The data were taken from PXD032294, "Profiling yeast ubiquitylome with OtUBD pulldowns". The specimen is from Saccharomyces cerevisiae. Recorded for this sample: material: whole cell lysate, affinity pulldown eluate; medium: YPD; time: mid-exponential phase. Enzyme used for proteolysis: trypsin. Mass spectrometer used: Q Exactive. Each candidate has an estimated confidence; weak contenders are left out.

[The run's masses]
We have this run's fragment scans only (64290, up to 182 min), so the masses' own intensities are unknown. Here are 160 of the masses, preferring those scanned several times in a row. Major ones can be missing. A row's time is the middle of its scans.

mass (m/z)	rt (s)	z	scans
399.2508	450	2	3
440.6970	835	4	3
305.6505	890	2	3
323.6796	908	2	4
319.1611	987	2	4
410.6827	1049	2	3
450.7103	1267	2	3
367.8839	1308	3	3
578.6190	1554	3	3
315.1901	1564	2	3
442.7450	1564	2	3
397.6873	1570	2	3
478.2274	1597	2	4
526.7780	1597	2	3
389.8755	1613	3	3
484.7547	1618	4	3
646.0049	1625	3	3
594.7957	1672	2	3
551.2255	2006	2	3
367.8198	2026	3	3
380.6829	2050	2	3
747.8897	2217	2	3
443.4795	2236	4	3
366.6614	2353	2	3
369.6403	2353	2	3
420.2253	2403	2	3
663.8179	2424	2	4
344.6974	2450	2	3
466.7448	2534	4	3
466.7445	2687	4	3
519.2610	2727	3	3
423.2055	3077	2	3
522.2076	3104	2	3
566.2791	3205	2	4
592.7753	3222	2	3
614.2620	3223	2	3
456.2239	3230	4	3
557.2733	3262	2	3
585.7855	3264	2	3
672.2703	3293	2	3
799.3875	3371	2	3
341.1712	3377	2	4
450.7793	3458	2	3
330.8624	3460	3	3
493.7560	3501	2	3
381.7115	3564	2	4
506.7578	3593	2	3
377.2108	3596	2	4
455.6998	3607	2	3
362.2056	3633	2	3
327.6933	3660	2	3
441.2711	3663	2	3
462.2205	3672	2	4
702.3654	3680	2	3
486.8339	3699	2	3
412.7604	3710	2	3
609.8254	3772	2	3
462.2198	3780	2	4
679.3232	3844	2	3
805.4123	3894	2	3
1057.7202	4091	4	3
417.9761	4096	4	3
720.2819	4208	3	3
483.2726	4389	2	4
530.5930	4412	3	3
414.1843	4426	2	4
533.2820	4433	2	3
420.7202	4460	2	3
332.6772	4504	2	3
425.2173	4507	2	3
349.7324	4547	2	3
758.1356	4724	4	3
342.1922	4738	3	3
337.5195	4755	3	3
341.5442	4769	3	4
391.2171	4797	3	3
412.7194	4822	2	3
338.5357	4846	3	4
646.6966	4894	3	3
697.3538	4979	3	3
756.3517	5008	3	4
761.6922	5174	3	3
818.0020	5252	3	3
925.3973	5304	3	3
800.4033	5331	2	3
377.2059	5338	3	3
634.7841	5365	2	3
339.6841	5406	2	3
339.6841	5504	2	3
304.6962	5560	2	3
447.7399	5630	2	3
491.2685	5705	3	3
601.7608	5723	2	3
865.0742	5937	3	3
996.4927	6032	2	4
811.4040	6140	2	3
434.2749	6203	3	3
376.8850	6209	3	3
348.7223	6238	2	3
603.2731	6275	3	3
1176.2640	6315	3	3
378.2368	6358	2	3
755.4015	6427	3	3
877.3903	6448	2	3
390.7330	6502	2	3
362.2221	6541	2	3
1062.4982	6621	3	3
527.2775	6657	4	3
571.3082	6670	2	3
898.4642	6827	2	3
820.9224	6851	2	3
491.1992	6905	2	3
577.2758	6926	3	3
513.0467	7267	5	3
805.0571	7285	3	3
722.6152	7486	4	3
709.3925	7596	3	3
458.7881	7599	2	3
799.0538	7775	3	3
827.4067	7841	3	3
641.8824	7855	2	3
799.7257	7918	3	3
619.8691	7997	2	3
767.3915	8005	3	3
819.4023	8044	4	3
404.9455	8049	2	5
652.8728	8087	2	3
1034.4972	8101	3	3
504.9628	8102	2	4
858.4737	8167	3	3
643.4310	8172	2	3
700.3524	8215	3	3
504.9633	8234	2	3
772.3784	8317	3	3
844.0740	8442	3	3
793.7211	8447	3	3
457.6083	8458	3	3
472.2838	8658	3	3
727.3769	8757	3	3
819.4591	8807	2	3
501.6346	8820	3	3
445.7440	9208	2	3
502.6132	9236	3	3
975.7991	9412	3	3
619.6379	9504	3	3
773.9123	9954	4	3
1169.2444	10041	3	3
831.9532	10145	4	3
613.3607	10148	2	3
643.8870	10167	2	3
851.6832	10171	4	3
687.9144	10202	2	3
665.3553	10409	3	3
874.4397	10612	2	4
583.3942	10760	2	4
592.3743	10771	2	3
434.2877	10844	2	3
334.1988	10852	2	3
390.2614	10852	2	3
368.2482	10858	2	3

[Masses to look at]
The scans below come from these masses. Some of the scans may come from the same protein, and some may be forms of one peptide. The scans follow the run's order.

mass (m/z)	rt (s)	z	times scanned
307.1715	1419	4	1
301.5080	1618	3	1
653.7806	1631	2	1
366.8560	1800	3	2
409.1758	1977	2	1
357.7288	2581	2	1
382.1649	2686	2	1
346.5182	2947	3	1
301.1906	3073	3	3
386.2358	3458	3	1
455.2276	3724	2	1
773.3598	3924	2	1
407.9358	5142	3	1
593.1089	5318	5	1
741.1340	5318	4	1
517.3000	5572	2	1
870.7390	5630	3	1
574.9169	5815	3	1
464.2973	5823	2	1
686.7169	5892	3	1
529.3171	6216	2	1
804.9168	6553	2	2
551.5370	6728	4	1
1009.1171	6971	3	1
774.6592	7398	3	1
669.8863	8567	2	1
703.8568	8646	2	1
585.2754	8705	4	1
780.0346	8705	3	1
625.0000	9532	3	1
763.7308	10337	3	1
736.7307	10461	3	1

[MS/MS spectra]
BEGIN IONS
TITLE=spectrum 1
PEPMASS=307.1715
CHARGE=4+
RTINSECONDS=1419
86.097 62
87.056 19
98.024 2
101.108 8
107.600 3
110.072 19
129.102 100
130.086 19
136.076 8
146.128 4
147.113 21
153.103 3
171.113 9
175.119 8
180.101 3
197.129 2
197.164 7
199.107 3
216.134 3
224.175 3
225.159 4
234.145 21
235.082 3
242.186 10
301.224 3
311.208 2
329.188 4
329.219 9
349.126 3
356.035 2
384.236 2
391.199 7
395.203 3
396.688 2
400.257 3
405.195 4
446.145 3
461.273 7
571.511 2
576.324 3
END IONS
Top candidate: KISANNHNISK, secure, 99%
Ion assignments: 147.113 (y(1)) | 234.145 (y(2)) | 461.273 (y(4)) | 242.186 (b(2)) | 329.219 (b(3)) | 400.257 (b(4)) | 129.102 (y(1)-H2O) | 130.086 (y(1)-NH3) | 216.134 (y(2)-H2O) | 405.195 (y(7)-NH3(2+)) | 224.175 (b(2)-H2O) | 225.159 (b(2)-NH3) | 311.208 (b(3)-H2O) | 101.108 (a(1)) | 301.224 (a(3)) | 86.097 (L/I immonium) | 87.056 (N immonium) | 110.072 (H immonium)

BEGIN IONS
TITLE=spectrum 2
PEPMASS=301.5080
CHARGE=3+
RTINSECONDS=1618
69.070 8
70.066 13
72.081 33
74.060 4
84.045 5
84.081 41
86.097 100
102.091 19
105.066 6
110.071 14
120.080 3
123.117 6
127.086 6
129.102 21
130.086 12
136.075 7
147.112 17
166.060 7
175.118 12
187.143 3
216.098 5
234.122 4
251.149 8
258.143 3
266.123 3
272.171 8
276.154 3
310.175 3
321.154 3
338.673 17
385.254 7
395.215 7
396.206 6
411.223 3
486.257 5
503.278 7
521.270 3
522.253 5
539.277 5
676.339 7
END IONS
Top candidate: IIHQTYK, secure, 99%
Ion assignments: 147.112 (y(1)) | 74.060 (y(1)(2+)) | 310.175 (y(2)) | 411.223 (y(3)) | 539.277 (y(4)) | 676.339 (y(5)) | 338.673 (y(5)(2+)) | 395.215 (y(6)(2+)) | 129.102 (y(1)-H2O) | 130.086 (y(1)-NH3) | 521.270 (y(4)-H2O) | 522.253 (y(4)-NH3) | 251.149 (internal IH) | 266.123 (internal HQ) | 84.045 (Q-NH3 immonium) | 84.081 (K-NH3 immonium) | 86.097 (L/I immonium) | 110.071 (H immonium) | 136.075 (Y immonium)

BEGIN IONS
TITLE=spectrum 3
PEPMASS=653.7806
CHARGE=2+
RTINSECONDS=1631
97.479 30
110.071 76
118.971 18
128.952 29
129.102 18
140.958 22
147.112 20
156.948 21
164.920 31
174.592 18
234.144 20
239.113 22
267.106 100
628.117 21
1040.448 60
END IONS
Top candidate: HEFASEDEQSK, probable, 90%
Ion assignments: 147.112 (y(1)) | 234.144 (y(2)) | 1040.448 (y(9)) | 267.106 (b(2)) | 129.102 (y(1)-H2O) | 239.113 (a(2)) | 110.071 (H immonium)

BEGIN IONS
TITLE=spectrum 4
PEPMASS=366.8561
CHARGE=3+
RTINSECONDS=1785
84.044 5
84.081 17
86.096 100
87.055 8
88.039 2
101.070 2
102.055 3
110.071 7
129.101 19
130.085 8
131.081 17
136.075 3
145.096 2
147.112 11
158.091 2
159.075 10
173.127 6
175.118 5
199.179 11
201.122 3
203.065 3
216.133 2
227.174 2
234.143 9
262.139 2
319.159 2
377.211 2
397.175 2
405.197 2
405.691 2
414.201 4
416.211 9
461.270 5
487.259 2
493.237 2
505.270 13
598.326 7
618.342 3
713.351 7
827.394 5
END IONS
Relative to scan 1, this peptide measures about 127.11 Da lighter. Shared peaks include scan 1's y(1), y(2) and y(4).
Top candidate: ISANN(deam)HNISK, probable, 95% or ISAN(deam)NHNISK, outside chance, 5%
Ion assignments (first sequence): 147.112 (y(1)) | 234.143 (y(2)) | 461.270 (y(4)) | 598.326 (y(5)) | 713.351 (y(6)) | 827.394 (y(7)) | 414.201 (y(7)(2+)) | 493.237 (y(9)(2+)) | 201.122 (b(2)) | 129.101 (y(1)-H2O) | 130.085 (y(1)-NH3) | 216.133 (y(2)-H2O) | 405.197 (y(7)-H2O(2+)) | 405.691 (y(7)-NH3(2+)) | 173.127 (a(2)) | 131.081 (internal SA-CO) | 159.075 (internal SA) | 84.081 (K-NH3 immonium) | 86.096 (L/I immonium) | 87.055 (N immonium) | 110.071 (H immonium)

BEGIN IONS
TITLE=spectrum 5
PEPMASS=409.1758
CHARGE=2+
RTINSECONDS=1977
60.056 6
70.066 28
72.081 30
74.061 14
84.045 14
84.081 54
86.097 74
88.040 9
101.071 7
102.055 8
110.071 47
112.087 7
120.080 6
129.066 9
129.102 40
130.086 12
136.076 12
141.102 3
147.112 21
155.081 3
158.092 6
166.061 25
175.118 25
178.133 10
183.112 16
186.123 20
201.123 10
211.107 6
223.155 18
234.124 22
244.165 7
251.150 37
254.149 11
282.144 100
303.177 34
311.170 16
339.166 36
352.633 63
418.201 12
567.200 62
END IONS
Top candidate: LHC(mmts)DGAR, secure, 99%
Ion assignments: 175.118 (y(1)) | 303.177 (y(3)) | 418.201 (y(4)) | 567.200 (y(5)) | 352.633 (y(6)(2+)) | 251.150 (b(2)) | 158.092 (y(1)-NH3) | 223.155 (a(2)) | 101.071 (internal GA-CO) | 129.066 (internal GA) | 86.097 (L/I immonium) | 88.040 (D immonium) | 110.071 (H immonium) | 112.087 (R-NH3 immonium)

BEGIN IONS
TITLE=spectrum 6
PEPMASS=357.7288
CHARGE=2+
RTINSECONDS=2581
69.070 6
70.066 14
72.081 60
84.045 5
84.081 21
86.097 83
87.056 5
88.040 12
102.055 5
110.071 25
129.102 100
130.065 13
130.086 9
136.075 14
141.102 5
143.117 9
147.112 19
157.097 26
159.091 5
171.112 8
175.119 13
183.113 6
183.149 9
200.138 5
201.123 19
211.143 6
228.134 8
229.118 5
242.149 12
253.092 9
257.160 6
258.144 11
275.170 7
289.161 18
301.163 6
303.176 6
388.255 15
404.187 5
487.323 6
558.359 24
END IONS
Top candidate: GVAVLQK, secure, 99%
Ion assignments: 147.112 (y(1)) | 275.170 (y(2)) | 388.255 (y(3)) | 487.323 (y(4)) | 558.359 (y(5)) | 157.097 (b(2)) | 228.134 (b(3)) | 130.086 (y(1)-NH3) | 257.160 (y(2)-H2O) | 258.144 (y(2)-NH3) | 129.102 (a(2)) | 200.138 (a(3)) | 143.117 (internal VA-CO) | 171.112 (internal VA) | 242.149 (internal LQ) | 72.081 (V immonium) | 84.045 (Q-NH3 immonium) | 84.081 (K-NH3 immonium) | 86.097 (L/I immonium)

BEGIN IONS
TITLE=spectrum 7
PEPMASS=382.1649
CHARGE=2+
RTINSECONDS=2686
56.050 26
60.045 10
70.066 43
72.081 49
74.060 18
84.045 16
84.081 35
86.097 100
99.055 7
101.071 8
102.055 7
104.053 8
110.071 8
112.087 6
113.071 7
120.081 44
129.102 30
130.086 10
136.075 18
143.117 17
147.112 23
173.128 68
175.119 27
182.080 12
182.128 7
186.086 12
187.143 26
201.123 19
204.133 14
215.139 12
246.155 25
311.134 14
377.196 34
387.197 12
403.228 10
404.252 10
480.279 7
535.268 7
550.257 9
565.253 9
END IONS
Top candidate: (pyro)-QSGMMAR, probable, 90%
Ion assignments: 175.119 (y(1)) | 246.155 (y(2)) | 377.196 (y(3)) | 565.253 (y(5)) | 84.045 (a(1)) | 60.045 (S immonium) | 101.071 (Q immonium) | 104.053 (M immonium) | 112.087 (R-NH3 immonium)

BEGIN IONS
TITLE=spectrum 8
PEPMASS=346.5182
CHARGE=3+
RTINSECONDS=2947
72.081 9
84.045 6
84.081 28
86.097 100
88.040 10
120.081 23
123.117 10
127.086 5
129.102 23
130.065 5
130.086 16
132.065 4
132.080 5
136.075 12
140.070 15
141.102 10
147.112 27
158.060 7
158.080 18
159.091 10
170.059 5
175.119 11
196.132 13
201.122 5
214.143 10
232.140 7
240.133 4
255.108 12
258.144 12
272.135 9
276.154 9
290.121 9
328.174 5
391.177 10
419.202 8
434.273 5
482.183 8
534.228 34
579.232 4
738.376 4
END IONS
Top candidate: LWGDYQKK, uncertain, 60%
Ion assignments: 147.112 (y(1)) | 738.376 (y(6)) | 129.102 (y(1)-H2O) | 130.086 (y(1)-NH3) | 84.045 (Q-NH3 immonium) | 84.081 (K-NH3 immonium) | 86.097 (L/I immonium) | 88.040 (D immonium) | 136.075 (Y immonium) | 159.091 (W immonium)

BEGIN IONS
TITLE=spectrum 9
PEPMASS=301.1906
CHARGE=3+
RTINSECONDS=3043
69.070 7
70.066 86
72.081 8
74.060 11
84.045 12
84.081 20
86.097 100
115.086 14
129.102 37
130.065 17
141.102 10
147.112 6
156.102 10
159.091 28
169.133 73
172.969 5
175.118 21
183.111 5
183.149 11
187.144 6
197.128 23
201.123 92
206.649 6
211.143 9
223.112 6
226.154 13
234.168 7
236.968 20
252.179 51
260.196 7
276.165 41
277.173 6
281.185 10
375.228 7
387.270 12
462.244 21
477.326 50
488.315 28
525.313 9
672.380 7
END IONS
Top candidate: not identified

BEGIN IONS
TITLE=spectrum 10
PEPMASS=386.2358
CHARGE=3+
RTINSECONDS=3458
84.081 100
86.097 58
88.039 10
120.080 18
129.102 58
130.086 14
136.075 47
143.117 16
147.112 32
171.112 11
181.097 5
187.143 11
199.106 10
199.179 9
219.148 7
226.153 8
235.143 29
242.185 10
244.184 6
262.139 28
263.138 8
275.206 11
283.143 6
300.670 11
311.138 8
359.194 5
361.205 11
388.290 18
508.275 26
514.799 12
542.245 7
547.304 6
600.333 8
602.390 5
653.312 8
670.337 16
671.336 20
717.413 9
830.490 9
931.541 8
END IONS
Top candidate: KPTLDDVLKK, secure, 99%
Ion assignments: 147.112 (y(1)) | 275.206 (y(2)) | 388.290 (y(3)) | 244.184 (y(4)(2+)) | 602.390 (y(5)) | 717.413 (y(6)) | 830.490 (y(7)) | 931.541 (y(8)) | 514.799 (y(9)(2+)) | 226.153 (b(2)) | 670.337 (b(6)) | 129.102 (y(1)-H2O) | 130.086 (y(1)-NH3) | 653.312 (b(6)-NH3) | 542.245 (internal PTLDD) | 84.081 (K-NH3 immonium) | 86.097 (L/I immonium) | 88.039 (D immonium)

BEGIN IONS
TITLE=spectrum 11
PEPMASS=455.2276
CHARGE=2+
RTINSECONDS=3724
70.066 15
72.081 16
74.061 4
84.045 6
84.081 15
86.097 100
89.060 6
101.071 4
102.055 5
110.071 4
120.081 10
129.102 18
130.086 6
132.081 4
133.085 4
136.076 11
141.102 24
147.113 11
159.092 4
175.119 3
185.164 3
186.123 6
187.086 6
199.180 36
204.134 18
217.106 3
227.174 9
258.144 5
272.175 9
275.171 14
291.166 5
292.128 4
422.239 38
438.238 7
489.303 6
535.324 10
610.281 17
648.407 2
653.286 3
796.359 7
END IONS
Top candidate: LWGDYQK, secure, 99%
Ion assignments: 147.113 (y(1)) | 275.171 (y(2)) | 438.238 (y(3)) | 610.281 (y(5)) | 796.359 (y(6)) | 129.102 (y(1)-H2O) | 130.086 (y(1)-NH3) | 258.144 (y(2)-NH3) | 272.175 (a(2)) | 84.045 (Q-NH3 immonium) | 84.081 (K-NH3 immonium) | 86.097 (L/I immonium) | 101.071 (Q immonium) | 136.076 (Y immonium) | 159.092 (W immonium)

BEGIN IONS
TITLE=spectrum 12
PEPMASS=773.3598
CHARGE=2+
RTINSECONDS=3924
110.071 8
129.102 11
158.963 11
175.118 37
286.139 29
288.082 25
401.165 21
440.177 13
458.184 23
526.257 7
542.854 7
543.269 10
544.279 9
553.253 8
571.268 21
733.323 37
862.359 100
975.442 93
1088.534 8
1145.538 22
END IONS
Top candidate: LGDDGLIENNNTDR, secure, 99%
Ion assignments: 175.118 (y(1)) | 733.323 (y(6)) | 862.359 (y(7)) | 975.442 (y(8)) | 1088.534 (y(9)) | 1145.538 (y(10)) | 286.139 (b(3)) | 401.165 (b(4)) | 458.184 (b(5)) | 571.268 (b(6)) | 440.177 (b(5)-H2O) | 553.253 (b(6)-H2O) | 288.082 (internal GDD)

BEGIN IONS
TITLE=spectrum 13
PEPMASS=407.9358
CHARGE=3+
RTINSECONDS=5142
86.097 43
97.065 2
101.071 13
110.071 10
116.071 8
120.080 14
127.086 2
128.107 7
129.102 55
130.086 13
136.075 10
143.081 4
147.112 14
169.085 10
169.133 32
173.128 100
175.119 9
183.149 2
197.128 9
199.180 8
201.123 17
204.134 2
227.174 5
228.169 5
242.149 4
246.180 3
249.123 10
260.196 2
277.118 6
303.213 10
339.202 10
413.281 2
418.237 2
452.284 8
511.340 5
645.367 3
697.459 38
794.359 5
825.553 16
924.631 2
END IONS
Top candidate: TVPVKPLQLVK, secure, 99%
Ion assignments: 147.112 (y(1)) | 246.180 (y(2)) | 697.459 (y(6)) | 825.553 (y(7)) | 413.281 (y(7)(2+)) | 924.631 (y(8)) | 511.340 (y(9)(2+)) | 201.123 (b(2)) | 129.102 (y(1)-H2O) | 130.086 (y(1)-NH3) | 228.169 (y(2)-H2O) | 173.128 (a(2)) | 169.133 (internal VP-CO) | 197.128 (internal VP) | 242.149 (internal LQ) | 339.202 (internal PLQ) | 452.284 (internal PLQL) | 86.097 (L/I immonium) | 101.071 (Q immonium)

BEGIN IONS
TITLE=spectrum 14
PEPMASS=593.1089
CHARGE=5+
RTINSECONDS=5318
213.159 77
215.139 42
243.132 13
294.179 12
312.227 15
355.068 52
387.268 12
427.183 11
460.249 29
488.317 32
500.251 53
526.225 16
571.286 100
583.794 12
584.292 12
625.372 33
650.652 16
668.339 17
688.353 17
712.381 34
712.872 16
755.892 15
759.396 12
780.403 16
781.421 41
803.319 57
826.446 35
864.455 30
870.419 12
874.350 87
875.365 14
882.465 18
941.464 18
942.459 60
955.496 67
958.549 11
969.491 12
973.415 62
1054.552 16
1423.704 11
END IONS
Top candidate: EYKPAPLTLAETHSPNASVENSHTIVR, probable, 90%
Ion assignments: 387.268 (y(3)) | 488.317 (y(4)) | 625.372 (y(5)) | 826.446 (y(7)) | 955.496 (y(8)) | 1054.552 (y(9)) | 1423.704 (y(13)) | 712.381 (y(13)(2+)) | 755.892 (y(14)(2+)) | 759.396 (y(21)(3+)) | 500.251 (b(4)-H2O) | 571.286 (b(5)-H2O) | 668.339 (b(6)-H2O) | 781.421 (b(7)-H2O) | 882.465 (b(8)-H2O) | 213.159 (internal IV) | 215.139 (internal LT)

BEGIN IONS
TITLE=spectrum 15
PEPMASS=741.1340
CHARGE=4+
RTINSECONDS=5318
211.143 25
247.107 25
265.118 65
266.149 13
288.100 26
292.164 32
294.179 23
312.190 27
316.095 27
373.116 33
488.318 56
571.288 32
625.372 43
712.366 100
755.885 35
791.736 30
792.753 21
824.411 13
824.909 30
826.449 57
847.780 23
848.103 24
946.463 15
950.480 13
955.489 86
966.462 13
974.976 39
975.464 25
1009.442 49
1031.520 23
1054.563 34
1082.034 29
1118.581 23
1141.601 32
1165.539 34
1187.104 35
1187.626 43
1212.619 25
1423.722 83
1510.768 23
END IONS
Same neutral mass as scan 14, at another charge and at about the same time. The peaks in common include that scan's y(4), y(5), y(7), y(8), y(9), y(13), y(13)(2+) and y(14)(2+).
Top candidate: EYKPAPLTLAETHSPNASVENSHTIVR, secure, 99%
Ion assignments: 488.318 (y(4)) | 625.372 (y(5)) | 826.449 (y(7)) | 955.489 (y(8)) | 1054.563 (y(9)) | 1141.601 (y(10)) | 1212.619 (y(11)) | 1423.722 (y(13)) | 712.366 (y(13)(2+)) | 1510.768 (y(14)) | 755.885 (y(14)(2+)) | 824.411 (y(15)(2+)) | 974.976 (y(18)(2+)) | 1031.520 (y(19)(2+)) | 1082.034 (y(20)(2+)) | 1187.104 (y(22)(2+)) | 791.736 (y(22)(3+)) | 847.780 (y(24)(3+)) | 966.462 (y(18)-NH3(2+)) | 571.288 (b(5)-H2O) | 265.118 (a(2)) | 211.143 (internal PL) | 266.149 (internal PAP) | 292.164 (internal YK) | 294.179 (internal PLT-H2O) | 312.190 (internal PLT)

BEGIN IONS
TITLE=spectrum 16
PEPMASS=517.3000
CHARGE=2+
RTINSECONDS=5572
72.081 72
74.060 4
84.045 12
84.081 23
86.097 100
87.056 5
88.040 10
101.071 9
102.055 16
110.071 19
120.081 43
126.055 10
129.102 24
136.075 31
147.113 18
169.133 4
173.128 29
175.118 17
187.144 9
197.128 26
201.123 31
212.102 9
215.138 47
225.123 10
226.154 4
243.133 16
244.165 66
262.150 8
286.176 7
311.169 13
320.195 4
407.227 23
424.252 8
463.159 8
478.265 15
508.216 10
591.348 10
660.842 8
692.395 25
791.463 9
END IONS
Top candidate: ELVTIAYPK, secure, 99%
Ion assignments: 147.113 (y(1)) | 244.165 (y(2)) | 407.227 (y(3)) | 478.265 (y(4)) | 591.348 (y(5)) | 692.395 (y(6)) | 791.463 (y(7)) | 243.133 (b(2)) | 129.102 (y(1)-H2O) | 226.154 (y(2)-H2O) | 225.123 (b(2)-H2O) | 102.055 (a(1)) | 215.138 (a(2)) | 173.128 (internal VT-CO) | 201.123 (internal VT) | 286.176 (internal TIA) | 72.081 (V immonium) | 74.060 (T immonium) | 84.045 (E-H2O immonium) | 84.081 (K-NH3 immonium) | 86.097 (L/I immonium) | 136.075 (Y immonium)

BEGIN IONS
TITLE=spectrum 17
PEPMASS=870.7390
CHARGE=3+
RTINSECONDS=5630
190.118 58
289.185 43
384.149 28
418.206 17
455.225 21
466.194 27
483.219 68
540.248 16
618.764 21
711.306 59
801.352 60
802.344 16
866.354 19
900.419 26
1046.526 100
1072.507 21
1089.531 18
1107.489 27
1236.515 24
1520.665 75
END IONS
Top candidate: no reliable match

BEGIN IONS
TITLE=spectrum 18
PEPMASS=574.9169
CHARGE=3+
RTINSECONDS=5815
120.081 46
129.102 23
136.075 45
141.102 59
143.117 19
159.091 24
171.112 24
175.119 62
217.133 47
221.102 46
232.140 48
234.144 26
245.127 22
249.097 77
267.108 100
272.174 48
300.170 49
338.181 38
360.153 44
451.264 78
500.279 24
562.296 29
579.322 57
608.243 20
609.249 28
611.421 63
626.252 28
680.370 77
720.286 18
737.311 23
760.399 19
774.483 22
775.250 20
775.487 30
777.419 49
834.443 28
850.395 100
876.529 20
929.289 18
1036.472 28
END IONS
Top candidate: EHPFDC(mmts)NGPTQIYR, secure, 99%
Ion assignments: 175.119 (y(1)) | 338.181 (y(2)) | 451.264 (y(3)) | 579.322 (y(4)) | 680.370 (y(5)) | 777.419 (y(6)) | 834.443 (y(7)) | 267.108 (b(2)) | 626.252 (b(5)) | 775.250 (b(6)) | 562.296 (y(4)-NH3) | 760.399 (y(6)-NH3) | 249.097 (b(2)-H2O) | 608.243 (b(5)-H2O) | 929.289 (b(8)-NH3) | 217.133 (internal PF-CO) | 245.127 (internal PF) | 360.153 (internal PFD) | 120.081 (F immonium) | 136.075 (Y immonium)
Probable second peptide in the scan: IWLQEMDSK/2 at m/z 575.28, with 234.144 (y(2)) | 300.170 (b(2)) | 609.249 (y(5)) | 737.311 (y(6)) | 850.395 (y(7)) | 1036.472 (y(8))

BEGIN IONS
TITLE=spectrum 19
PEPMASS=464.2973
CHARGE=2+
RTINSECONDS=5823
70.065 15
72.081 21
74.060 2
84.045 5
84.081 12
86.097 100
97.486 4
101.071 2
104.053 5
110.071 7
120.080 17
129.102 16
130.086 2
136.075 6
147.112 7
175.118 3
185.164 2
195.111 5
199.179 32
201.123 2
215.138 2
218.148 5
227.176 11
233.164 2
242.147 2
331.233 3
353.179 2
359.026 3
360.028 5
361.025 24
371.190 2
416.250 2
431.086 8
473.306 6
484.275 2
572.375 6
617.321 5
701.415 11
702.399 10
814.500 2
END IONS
Top candidate: LLEVAALAK, secure, 99%
Ion assignments: 147.112 (y(1)) | 218.148 (y(2)) | 331.233 (y(3)) | 473.306 (y(5)) | 572.375 (y(6)) | 701.415 (y(7)) | 814.500 (y(8)) | 227.176 (b(2)) | 129.102 (y(1)-H2O) | 130.086 (y(1)-NH3) | 201.123 (y(2)-NH3) | 199.179 (a(2)) | 242.147 (internal VAA) | 371.190 (internal EVAA) | 72.081 (V immonium) | 84.045 (E-H2O immonium) | 84.081 (K-NH3 immonium) | 86.097 (L/I immonium)

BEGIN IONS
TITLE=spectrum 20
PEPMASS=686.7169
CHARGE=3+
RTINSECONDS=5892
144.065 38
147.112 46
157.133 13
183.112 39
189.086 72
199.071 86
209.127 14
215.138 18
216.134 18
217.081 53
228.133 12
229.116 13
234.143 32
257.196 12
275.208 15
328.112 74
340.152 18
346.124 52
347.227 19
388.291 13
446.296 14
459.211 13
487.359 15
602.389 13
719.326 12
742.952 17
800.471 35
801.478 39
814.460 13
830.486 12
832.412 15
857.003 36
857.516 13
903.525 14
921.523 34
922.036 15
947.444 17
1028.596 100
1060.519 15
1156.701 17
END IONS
Relative to scan 10, the neutral mass is about 901.44 Da heavier. The peaks in common include scan 10's y(1), y(2), y(3), y(5) and y(7).
Top candidate: DTEIDLSKKPTLDDVLKK, secure, 99%
Ion assignments: 147.112 (y(1)) | 275.208 (y(2)) | 388.291 (y(3)) | 487.359 (y(4)) | 602.389 (y(5)) | 830.486 (y(7)) | 1028.596 (y(9)) | 1156.701 (y(10)) | 742.952 (y(13)(2+)) | 800.471 (y(14)(2+)) | 857.003 (y(15)(2+)) | 921.523 (y(16)(2+)) | 217.081 (b(2)) | 346.124 (b(3)) | 459.211 (b(4)) | 257.196 (y(2)-H2O) | 199.071 (b(2)-H2O) | 328.112 (b(3)-H2O) | 189.086 (a(2)) | 215.138 (internal TL) | 216.134 (internal SK) | 229.116 (internal ID)

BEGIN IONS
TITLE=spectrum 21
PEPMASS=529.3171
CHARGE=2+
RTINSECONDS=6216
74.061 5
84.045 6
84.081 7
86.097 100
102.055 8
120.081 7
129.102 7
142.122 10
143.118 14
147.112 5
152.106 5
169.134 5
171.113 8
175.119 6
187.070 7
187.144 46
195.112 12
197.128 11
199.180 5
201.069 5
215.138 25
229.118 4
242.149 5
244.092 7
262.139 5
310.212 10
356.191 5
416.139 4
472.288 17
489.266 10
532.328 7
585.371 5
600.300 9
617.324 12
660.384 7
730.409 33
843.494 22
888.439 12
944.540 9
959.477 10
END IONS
Top candidate: LTILQNLDK, secure, 99%
Ion assignments: 147.112 (y(1)) | 262.139 (y(2)) | 489.266 (y(4)) | 617.324 (y(5)) | 730.409 (y(6)) | 843.494 (y(7)) | 944.540 (y(8)) | 215.138 (b(2)) | 129.102 (y(1)-H2O) | 600.300 (y(5)-NH3) | 197.128 (b(2)-H2O) | 310.212 (b(3)-H2O) | 187.144 (a(2)) | 229.118 (internal LD) | 242.149 (internal LQ) | 356.191 (internal LQN) | 74.061 (T immonium) | 84.045 (Q-NH3 immonium) | 84.081 (K-NH3 immonium) | 86.097 (L/I immonium)

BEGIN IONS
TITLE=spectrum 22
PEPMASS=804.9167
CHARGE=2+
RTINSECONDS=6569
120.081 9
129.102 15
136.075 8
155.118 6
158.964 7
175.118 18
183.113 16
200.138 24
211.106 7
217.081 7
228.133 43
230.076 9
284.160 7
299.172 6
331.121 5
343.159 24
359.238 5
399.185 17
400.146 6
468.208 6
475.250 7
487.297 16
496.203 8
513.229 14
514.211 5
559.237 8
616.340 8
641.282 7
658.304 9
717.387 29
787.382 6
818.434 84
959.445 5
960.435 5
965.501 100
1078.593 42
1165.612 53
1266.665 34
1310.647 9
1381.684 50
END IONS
Top candidate: INDTSLFTTEQLAR, secure, 99%
Ion assignments: 175.118 (y(1)) | 359.238 (y(3)) | 487.297 (y(4)) | 616.340 (y(5)) | 717.387 (y(6)) | 818.434 (y(7)) | 965.501 (y(8)) | 1078.593 (y(9)) | 1165.612 (y(10)) | 1266.665 (y(11)) | 1381.684 (y(12)) | 228.133 (b(2)) | 343.159 (b(3)) | 211.106 (b(2)-NH3) | 513.229 (b(5)-H2O) | 514.211 (b(5)-NH3) | 200.138 (a(2)) | 217.081 (internal DT) | 230.076 (internal ND) | 331.121 (internal NDT) | 120.081 (F immonium)

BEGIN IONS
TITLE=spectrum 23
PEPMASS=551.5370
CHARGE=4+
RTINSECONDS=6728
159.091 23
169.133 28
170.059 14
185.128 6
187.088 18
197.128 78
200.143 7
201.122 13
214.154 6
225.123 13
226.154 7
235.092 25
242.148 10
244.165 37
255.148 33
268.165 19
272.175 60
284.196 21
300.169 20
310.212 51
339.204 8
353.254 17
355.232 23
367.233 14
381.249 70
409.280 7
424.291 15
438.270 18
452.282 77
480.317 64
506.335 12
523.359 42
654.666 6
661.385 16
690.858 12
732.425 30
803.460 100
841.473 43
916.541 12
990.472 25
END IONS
Top candidate: (pyro)-QLQEDILKEENELKEHPK, uncertain, 60%
Ion assignments: 244.165 (y(2)) | 690.858 (y(11)(2+)) | 225.123 (b(2)) | 226.154 (y(2)-H2O) | 197.128 (a(2))

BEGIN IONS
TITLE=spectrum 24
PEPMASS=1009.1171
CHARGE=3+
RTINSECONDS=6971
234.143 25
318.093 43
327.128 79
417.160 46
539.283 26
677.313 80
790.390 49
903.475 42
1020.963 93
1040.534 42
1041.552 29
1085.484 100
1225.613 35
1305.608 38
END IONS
Top candidate: VSDDPDNLEDVDDEELNAHLLNEEASK, probable, 90%
Ion assignments: 234.143 (y(2)) | 677.313 (y(6)) | 790.390 (y(7)) | 903.475 (y(8)) | 1040.534 (y(9)) | 1225.613 (y(11)) | 1020.963 (y(18)(2+)) | 1085.484 (y(19)(2+)) | 417.160 (b(4)) | 318.093 (internal SDD) | 327.128 (internal PDN)

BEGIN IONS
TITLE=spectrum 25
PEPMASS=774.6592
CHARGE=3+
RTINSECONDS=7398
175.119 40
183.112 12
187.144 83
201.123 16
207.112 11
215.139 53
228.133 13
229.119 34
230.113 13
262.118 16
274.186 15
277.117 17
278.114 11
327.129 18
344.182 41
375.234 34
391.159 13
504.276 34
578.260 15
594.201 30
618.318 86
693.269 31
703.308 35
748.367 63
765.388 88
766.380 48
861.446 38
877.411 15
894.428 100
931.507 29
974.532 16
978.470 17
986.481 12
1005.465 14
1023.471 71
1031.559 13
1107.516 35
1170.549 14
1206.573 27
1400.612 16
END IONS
Top candidate: FSDDEVTQDDFEEFNETVR, secure, 99%
Ion assignments: 175.119 (y(1)) | 274.186 (y(2)) | 375.234 (y(3)) | 504.276 (y(4)) | 618.318 (y(5)) | 765.388 (y(6)) | 894.428 (y(7)) | 1023.471 (y(8)) | 1170.549 (y(9)) | 594.201 (b(5)) | 693.269 (b(6)) | 748.367 (y(6)-NH3) | 877.411 (y(7)-NH3) | 1005.465 (y(8)-H2O) | 207.112 (a(2)) | 183.112 (internal VT-H2O) | 201.123 (internal VT) | 229.119 (internal EV) | 230.113 (internal TQ) | 262.118 (internal FN) | 277.117 (internal FE) | 391.159 (internal EFN)

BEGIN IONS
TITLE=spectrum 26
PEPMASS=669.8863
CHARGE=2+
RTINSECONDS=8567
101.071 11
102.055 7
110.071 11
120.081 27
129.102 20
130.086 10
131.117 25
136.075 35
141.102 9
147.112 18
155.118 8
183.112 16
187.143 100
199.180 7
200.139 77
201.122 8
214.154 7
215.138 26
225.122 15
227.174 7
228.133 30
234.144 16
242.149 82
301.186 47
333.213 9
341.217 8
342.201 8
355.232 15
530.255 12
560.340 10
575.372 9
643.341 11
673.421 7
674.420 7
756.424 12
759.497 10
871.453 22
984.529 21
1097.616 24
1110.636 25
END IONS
Top candidate: LQIIDLLNDPGK, secure, 99%
Ion assignments: 147.112 (y(1)) | 301.186 (y(3)) | 530.255 (y(5)) | 643.341 (y(6)) | 756.424 (y(7)) | 871.453 (y(8)) | 984.529 (y(9)) | 1097.616 (y(10)) | 242.149 (b(2)) | 355.232 (b(3)) | 129.102 (y(1)-H2O) | 130.086 (y(1)-NH3) | 225.122 (b(2)-NH3) | 214.154 (a(2)) | 341.217 (internal LLN) | 342.201 (internal IID) | 101.071 (Q immonium)

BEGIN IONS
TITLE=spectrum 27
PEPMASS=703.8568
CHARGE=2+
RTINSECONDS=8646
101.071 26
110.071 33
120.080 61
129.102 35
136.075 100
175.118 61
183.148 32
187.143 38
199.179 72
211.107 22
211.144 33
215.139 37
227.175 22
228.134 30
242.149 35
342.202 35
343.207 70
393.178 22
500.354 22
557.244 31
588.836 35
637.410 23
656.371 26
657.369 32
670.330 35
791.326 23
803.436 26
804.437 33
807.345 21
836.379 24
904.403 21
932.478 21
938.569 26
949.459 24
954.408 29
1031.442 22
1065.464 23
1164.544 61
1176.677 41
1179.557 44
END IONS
Top candidate: IQPLFISC(mmts)DPAR via the M+1 peak, favoured, 75%
Ion assignments: 175.118 (y(1)) | 343.207 (y(3)) | 807.345 (y(7)) | 954.408 (y(8)) | 1164.544 (y(10)) | 242.149 (b(2)) | 101.071 (Q immonium) | 120.080 (F immonium)

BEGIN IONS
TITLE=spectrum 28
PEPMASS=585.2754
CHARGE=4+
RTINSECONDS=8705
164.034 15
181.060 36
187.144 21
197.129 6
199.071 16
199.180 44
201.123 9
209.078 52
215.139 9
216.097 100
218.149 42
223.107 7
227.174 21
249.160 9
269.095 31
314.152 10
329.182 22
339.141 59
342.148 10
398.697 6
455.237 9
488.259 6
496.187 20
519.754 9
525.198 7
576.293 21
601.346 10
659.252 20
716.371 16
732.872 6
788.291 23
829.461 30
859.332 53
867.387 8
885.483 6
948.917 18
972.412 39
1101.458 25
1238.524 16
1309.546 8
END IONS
Top candidate: SQLLYSHSLAHELAEYC(mmts)EAK, secure, 99%
Ion assignments: 218.149 (y(2)) | 496.187 (y(4)) | 659.252 (y(5)) | 788.291 (y(6)) | 859.332 (y(7)) | 972.412 (y(8)) | 1101.458 (y(9)) | 1238.524 (y(10)) | 1309.546 (y(11)) | 867.387 (y(15)(2+)) | 948.917 (y(16)(2+)) | 216.097 (b(2)) | 329.182 (b(3)) | 201.123 (y(2)-NH3) | 199.071 (b(2)-NH3) | 199.180 (internal LL-CO) | 227.174 (internal LL)

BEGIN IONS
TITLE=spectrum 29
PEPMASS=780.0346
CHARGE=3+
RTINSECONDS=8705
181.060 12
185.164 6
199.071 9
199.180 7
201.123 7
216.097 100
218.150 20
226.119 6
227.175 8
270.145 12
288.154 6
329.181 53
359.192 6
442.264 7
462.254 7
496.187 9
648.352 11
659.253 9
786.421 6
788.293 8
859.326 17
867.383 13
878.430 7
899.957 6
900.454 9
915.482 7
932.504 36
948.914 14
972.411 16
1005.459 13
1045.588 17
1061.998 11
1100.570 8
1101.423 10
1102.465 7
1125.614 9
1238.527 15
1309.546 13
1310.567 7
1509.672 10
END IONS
Same neutral mass as scan 28, in a different charge state and at about the same time. Shared peaks include that scan's y(5), y(6), y(7), y(8), y(10), y(11), y(15)(2+) and y(16)(2+).
Top candidate: SQLLYSHSLAHELAEYC(mmts)EAK, secure, 99%
Ion assignments: 218.150 (y(2)) | 496.187 (y(4)) | 659.253 (y(5)) | 788.293 (y(6)) | 859.326 (y(7)) | 972.411 (y(8)) | 1238.527 (y(10)) | 1309.546 (y(11)) | 1509.672 (y(13)) | 867.383 (y(15)(2+)) | 948.914 (y(16)(2+)) | 1005.459 (y(17)(2+)) | 1061.998 (y(18)(2+)) | 216.097 (b(2)) | 329.181 (b(3)) | 442.264 (b(4)) | 1100.570 (b(10)) | 201.123 (y(2)-NH3) | 199.071 (b(2)-NH3) | 199.180 (internal LL-CO) | 227.175 (internal LL)

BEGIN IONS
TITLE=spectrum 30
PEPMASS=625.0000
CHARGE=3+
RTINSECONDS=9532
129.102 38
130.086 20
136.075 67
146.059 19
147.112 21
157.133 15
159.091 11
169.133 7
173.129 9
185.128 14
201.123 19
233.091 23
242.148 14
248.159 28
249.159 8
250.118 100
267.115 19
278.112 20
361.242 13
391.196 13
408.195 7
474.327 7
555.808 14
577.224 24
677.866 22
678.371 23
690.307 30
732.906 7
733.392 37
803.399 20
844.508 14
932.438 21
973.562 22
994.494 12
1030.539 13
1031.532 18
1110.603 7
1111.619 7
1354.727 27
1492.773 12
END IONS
Top candidate: NYIQPFHELQELLTK, secure, 99%
Ion assignments: 147.112 (y(1)) | 248.159 (y(2)) | 361.242 (y(3)) | 474.327 (y(4)) | 844.508 (y(7)) | 1110.603 (y(9)) | 555.808 (y(9)(2+)) | 1354.727 (y(11)) | 677.866 (y(11)(2+)) | 278.112 (b(2)) | 391.196 (b(3)) | 129.102 (y(1)-H2O) | 130.086 (y(1)-NH3) | 250.118 (a(2)) | 242.148 (internal IQ) | 136.075 (Y immonium) | 678.371 (y(11)(2+) isotope)

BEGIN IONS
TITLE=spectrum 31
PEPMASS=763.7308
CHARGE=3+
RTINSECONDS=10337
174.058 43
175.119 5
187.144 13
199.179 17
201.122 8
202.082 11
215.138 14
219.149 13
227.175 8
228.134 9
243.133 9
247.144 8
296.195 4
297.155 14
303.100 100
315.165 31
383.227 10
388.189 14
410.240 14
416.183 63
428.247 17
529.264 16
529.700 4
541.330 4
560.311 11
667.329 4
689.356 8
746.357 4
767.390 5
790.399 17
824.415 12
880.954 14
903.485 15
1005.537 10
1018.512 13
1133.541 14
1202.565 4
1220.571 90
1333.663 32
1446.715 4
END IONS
Top candidate: (ac)-MELILNSLISDDLTEEQKR, probable, 90%
Ion assignments: 175.119 (y(1)) | 560.311 (y(4)) | 689.356 (y(5)) | 790.399 (y(6)) | 903.485 (y(7)) | 1018.512 (y(8)) | 1133.541 (y(9)) | 1220.571 (y(10)) | 1333.663 (y(11)) | 667.329 (y(11)(2+)) | 767.390 (y(13)(2+)) | 824.415 (y(14)(2+)) | 880.954 (y(15)(2+)) | 174.058 (b(1)) | 303.100 (b(2)) | 416.183 (b(3)) | 529.264 (b(4)) | 1202.565 (y(10)-H2O) | 388.189 (a(3)) | 187.144 (internal LT-CO) | 199.179 (internal LI-CO) | 201.122 (internal SL) | 202.082 (internal NS) | 215.138 (internal LT) | 227.175 (internal LI) | 228.134 (internal LN) | 243.133 (internal EL) | 297.155 (internal LNS-H2O) | 315.165 (internal LNS) | 428.247 (internal ILNS)

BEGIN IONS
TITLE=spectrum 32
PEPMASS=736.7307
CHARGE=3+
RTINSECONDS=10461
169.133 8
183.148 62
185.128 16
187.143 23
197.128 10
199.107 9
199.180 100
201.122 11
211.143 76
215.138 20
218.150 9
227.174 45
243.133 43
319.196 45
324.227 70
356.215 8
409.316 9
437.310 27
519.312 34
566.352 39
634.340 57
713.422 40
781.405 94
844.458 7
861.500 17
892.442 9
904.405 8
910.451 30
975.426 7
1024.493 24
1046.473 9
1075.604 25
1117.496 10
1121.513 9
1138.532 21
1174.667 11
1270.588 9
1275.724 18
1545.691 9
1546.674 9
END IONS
Top candidate: IIPILLEFMNNEFDSITAK, probable, 90%
Ion assignments: 218.150 (y(2)) | 319.196 (y(3)) | 519.312 (y(5)) | 634.340 (y(6)) | 781.405 (y(7)) | 910.451 (y(8)) | 1024.493 (y(9)) | 1138.532 (y(10)) | 1545.691 (y(13)) | 227.174 (b(2)) | 324.227 (b(3)) | 437.310 (b(4)) | 201.122 (y(2)-NH3) | 892.442 (y(8)-H2O) | 1121.513 (y(10)-NH3) | 199.180 (a(2)) | 409.316 (a(4)) | 183.148 (internal IP-CO) | 187.143 (internal IT-CO) | 197.128 (internal IT-H2O) | 211.143 (internal IP) | 215.138 (internal IT) | 243.133 (internal LE) | 356.215 (internal LLE) | 566.352 (internal PILLE) | 713.422 (internal PILLEF)

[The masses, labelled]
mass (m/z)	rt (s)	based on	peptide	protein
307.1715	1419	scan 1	KISANNHNISK	TSC13
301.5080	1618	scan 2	IIHQTYK	SUR1 (or a close relative)
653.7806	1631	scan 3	HEFASEDEQSK	CYR1
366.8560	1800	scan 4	ISANN(deam)HNISK (site uncertain)	TSC13
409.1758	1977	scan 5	LHC(mmts)DGAR	GLY1
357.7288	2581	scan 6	GVAVLQK	SST2
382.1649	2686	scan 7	(pyro)-QSGMMAR	GLY1
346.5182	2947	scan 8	LWGDYQKK (uncertain)	TSC13, if the peptide is right
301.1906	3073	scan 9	no label	-
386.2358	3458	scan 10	KPTLDDVLKK	TSC13
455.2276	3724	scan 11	LWGDYQK	TSC13
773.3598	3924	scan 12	LGDDGLIENNNTDR	PEP1
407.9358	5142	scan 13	TVPVKPLQLVK	PEP1
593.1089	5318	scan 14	EYKPAPLTLAETHSPNASVENSHTIVR	SST2
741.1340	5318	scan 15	EYKPAPLTLAETHSPNASVENSHTIVR	SST2
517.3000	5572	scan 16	ELVTIAYPK	CYR1
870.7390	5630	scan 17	no label	-
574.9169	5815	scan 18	EHPFDC(mmts)NGPTQIYR	GLY1
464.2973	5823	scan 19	LLEVAALAK	CSF1
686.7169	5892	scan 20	DTEIDLSKKPTLDDVLKK	TSC13
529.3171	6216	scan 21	LTILQNLDK	GPI17
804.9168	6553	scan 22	INDTSLFTTEQLAR	COG8
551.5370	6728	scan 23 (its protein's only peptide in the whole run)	(pyro)-QLQEDILKEENELKEHPK (uncertain)	VPS53, if the peptide is right (rests on one peptide)
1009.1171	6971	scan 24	VSDDPDNLEDVDDEELNAHLLNEEASK	BRF1
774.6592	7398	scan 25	FSDDEVTQDDFEEFNETVR	LOS1
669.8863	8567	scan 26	LQIIDLLNDPGK	GPI17
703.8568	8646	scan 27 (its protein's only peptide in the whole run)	IQPLFISC(mmts)DPAR via the M+1 peak (uncertain)	SCO2, if the peptide is right (rests on one peptide)
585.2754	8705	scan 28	SQLLYSHSLAHELAEYC(mmts)EAK	GLY1
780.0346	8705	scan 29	SQLLYSHSLAHELAEYC(mmts)EAK	GLY1
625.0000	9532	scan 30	NYIQPFHELQELLTK	SBE22
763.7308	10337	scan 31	(ac)-MELILNSLISDDLTEEQKR	COG8
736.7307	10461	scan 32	IIPILLEFMNNEFDSITAK	LOS1

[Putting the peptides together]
- Scans 1, 4, 10, 11 and 20: 5 peptides of Very-long-chain enoyl-CoA reductase (TSC13, Q99190). These scans cover residues 14-41 and 226-232 of its 310 residues. Scan 8 may belong here too.
- Scans 3 and 16: 2 peptides of Adenylate cyclase (CYR1, P08678). These scans cover residues 1882-1890 and 1896-1906 of its 2026 residues.
- Scans 5, 7, 18, 28 and 29: 4 peptides of Low specificity L-threonine aldolase (GLY1, P37303). These scans cover residues 179-185, 246-252, 264-283 and 353-366 of its 387 residues.
- Scans 6, 14 and 15: 2 peptides of Protein SST2 (SST2, P11972). These scans cover residues 137-143 and 604-630 of its 698 residues.
- Scans 12 and 13: 2 peptides of Vacuolar protein sorting/targeting protein VPS10 (PEP1, P32319). These scans cover residues 689-699 and 1433-1446 of its 1579 residues.
- Scans 21 and 26: 2 peptides of GPI transamidase component GPI17 (GPI17, Q04080). These scans cover residues 378-386 and 422-433 of its 534 residues.
- Scans 22 and 31: 2 peptides of Conserved oligomeric Golgi complex subunit 8 (COG8, Q04632). These scans cover residues 1-19 and 579-592 of its 607 residues.
- Scans 25 and 32: 2 peptides of Exportin-T (LOS1, P33418). These scans cover residues 369-387 and 430-448 of its 1100 residues.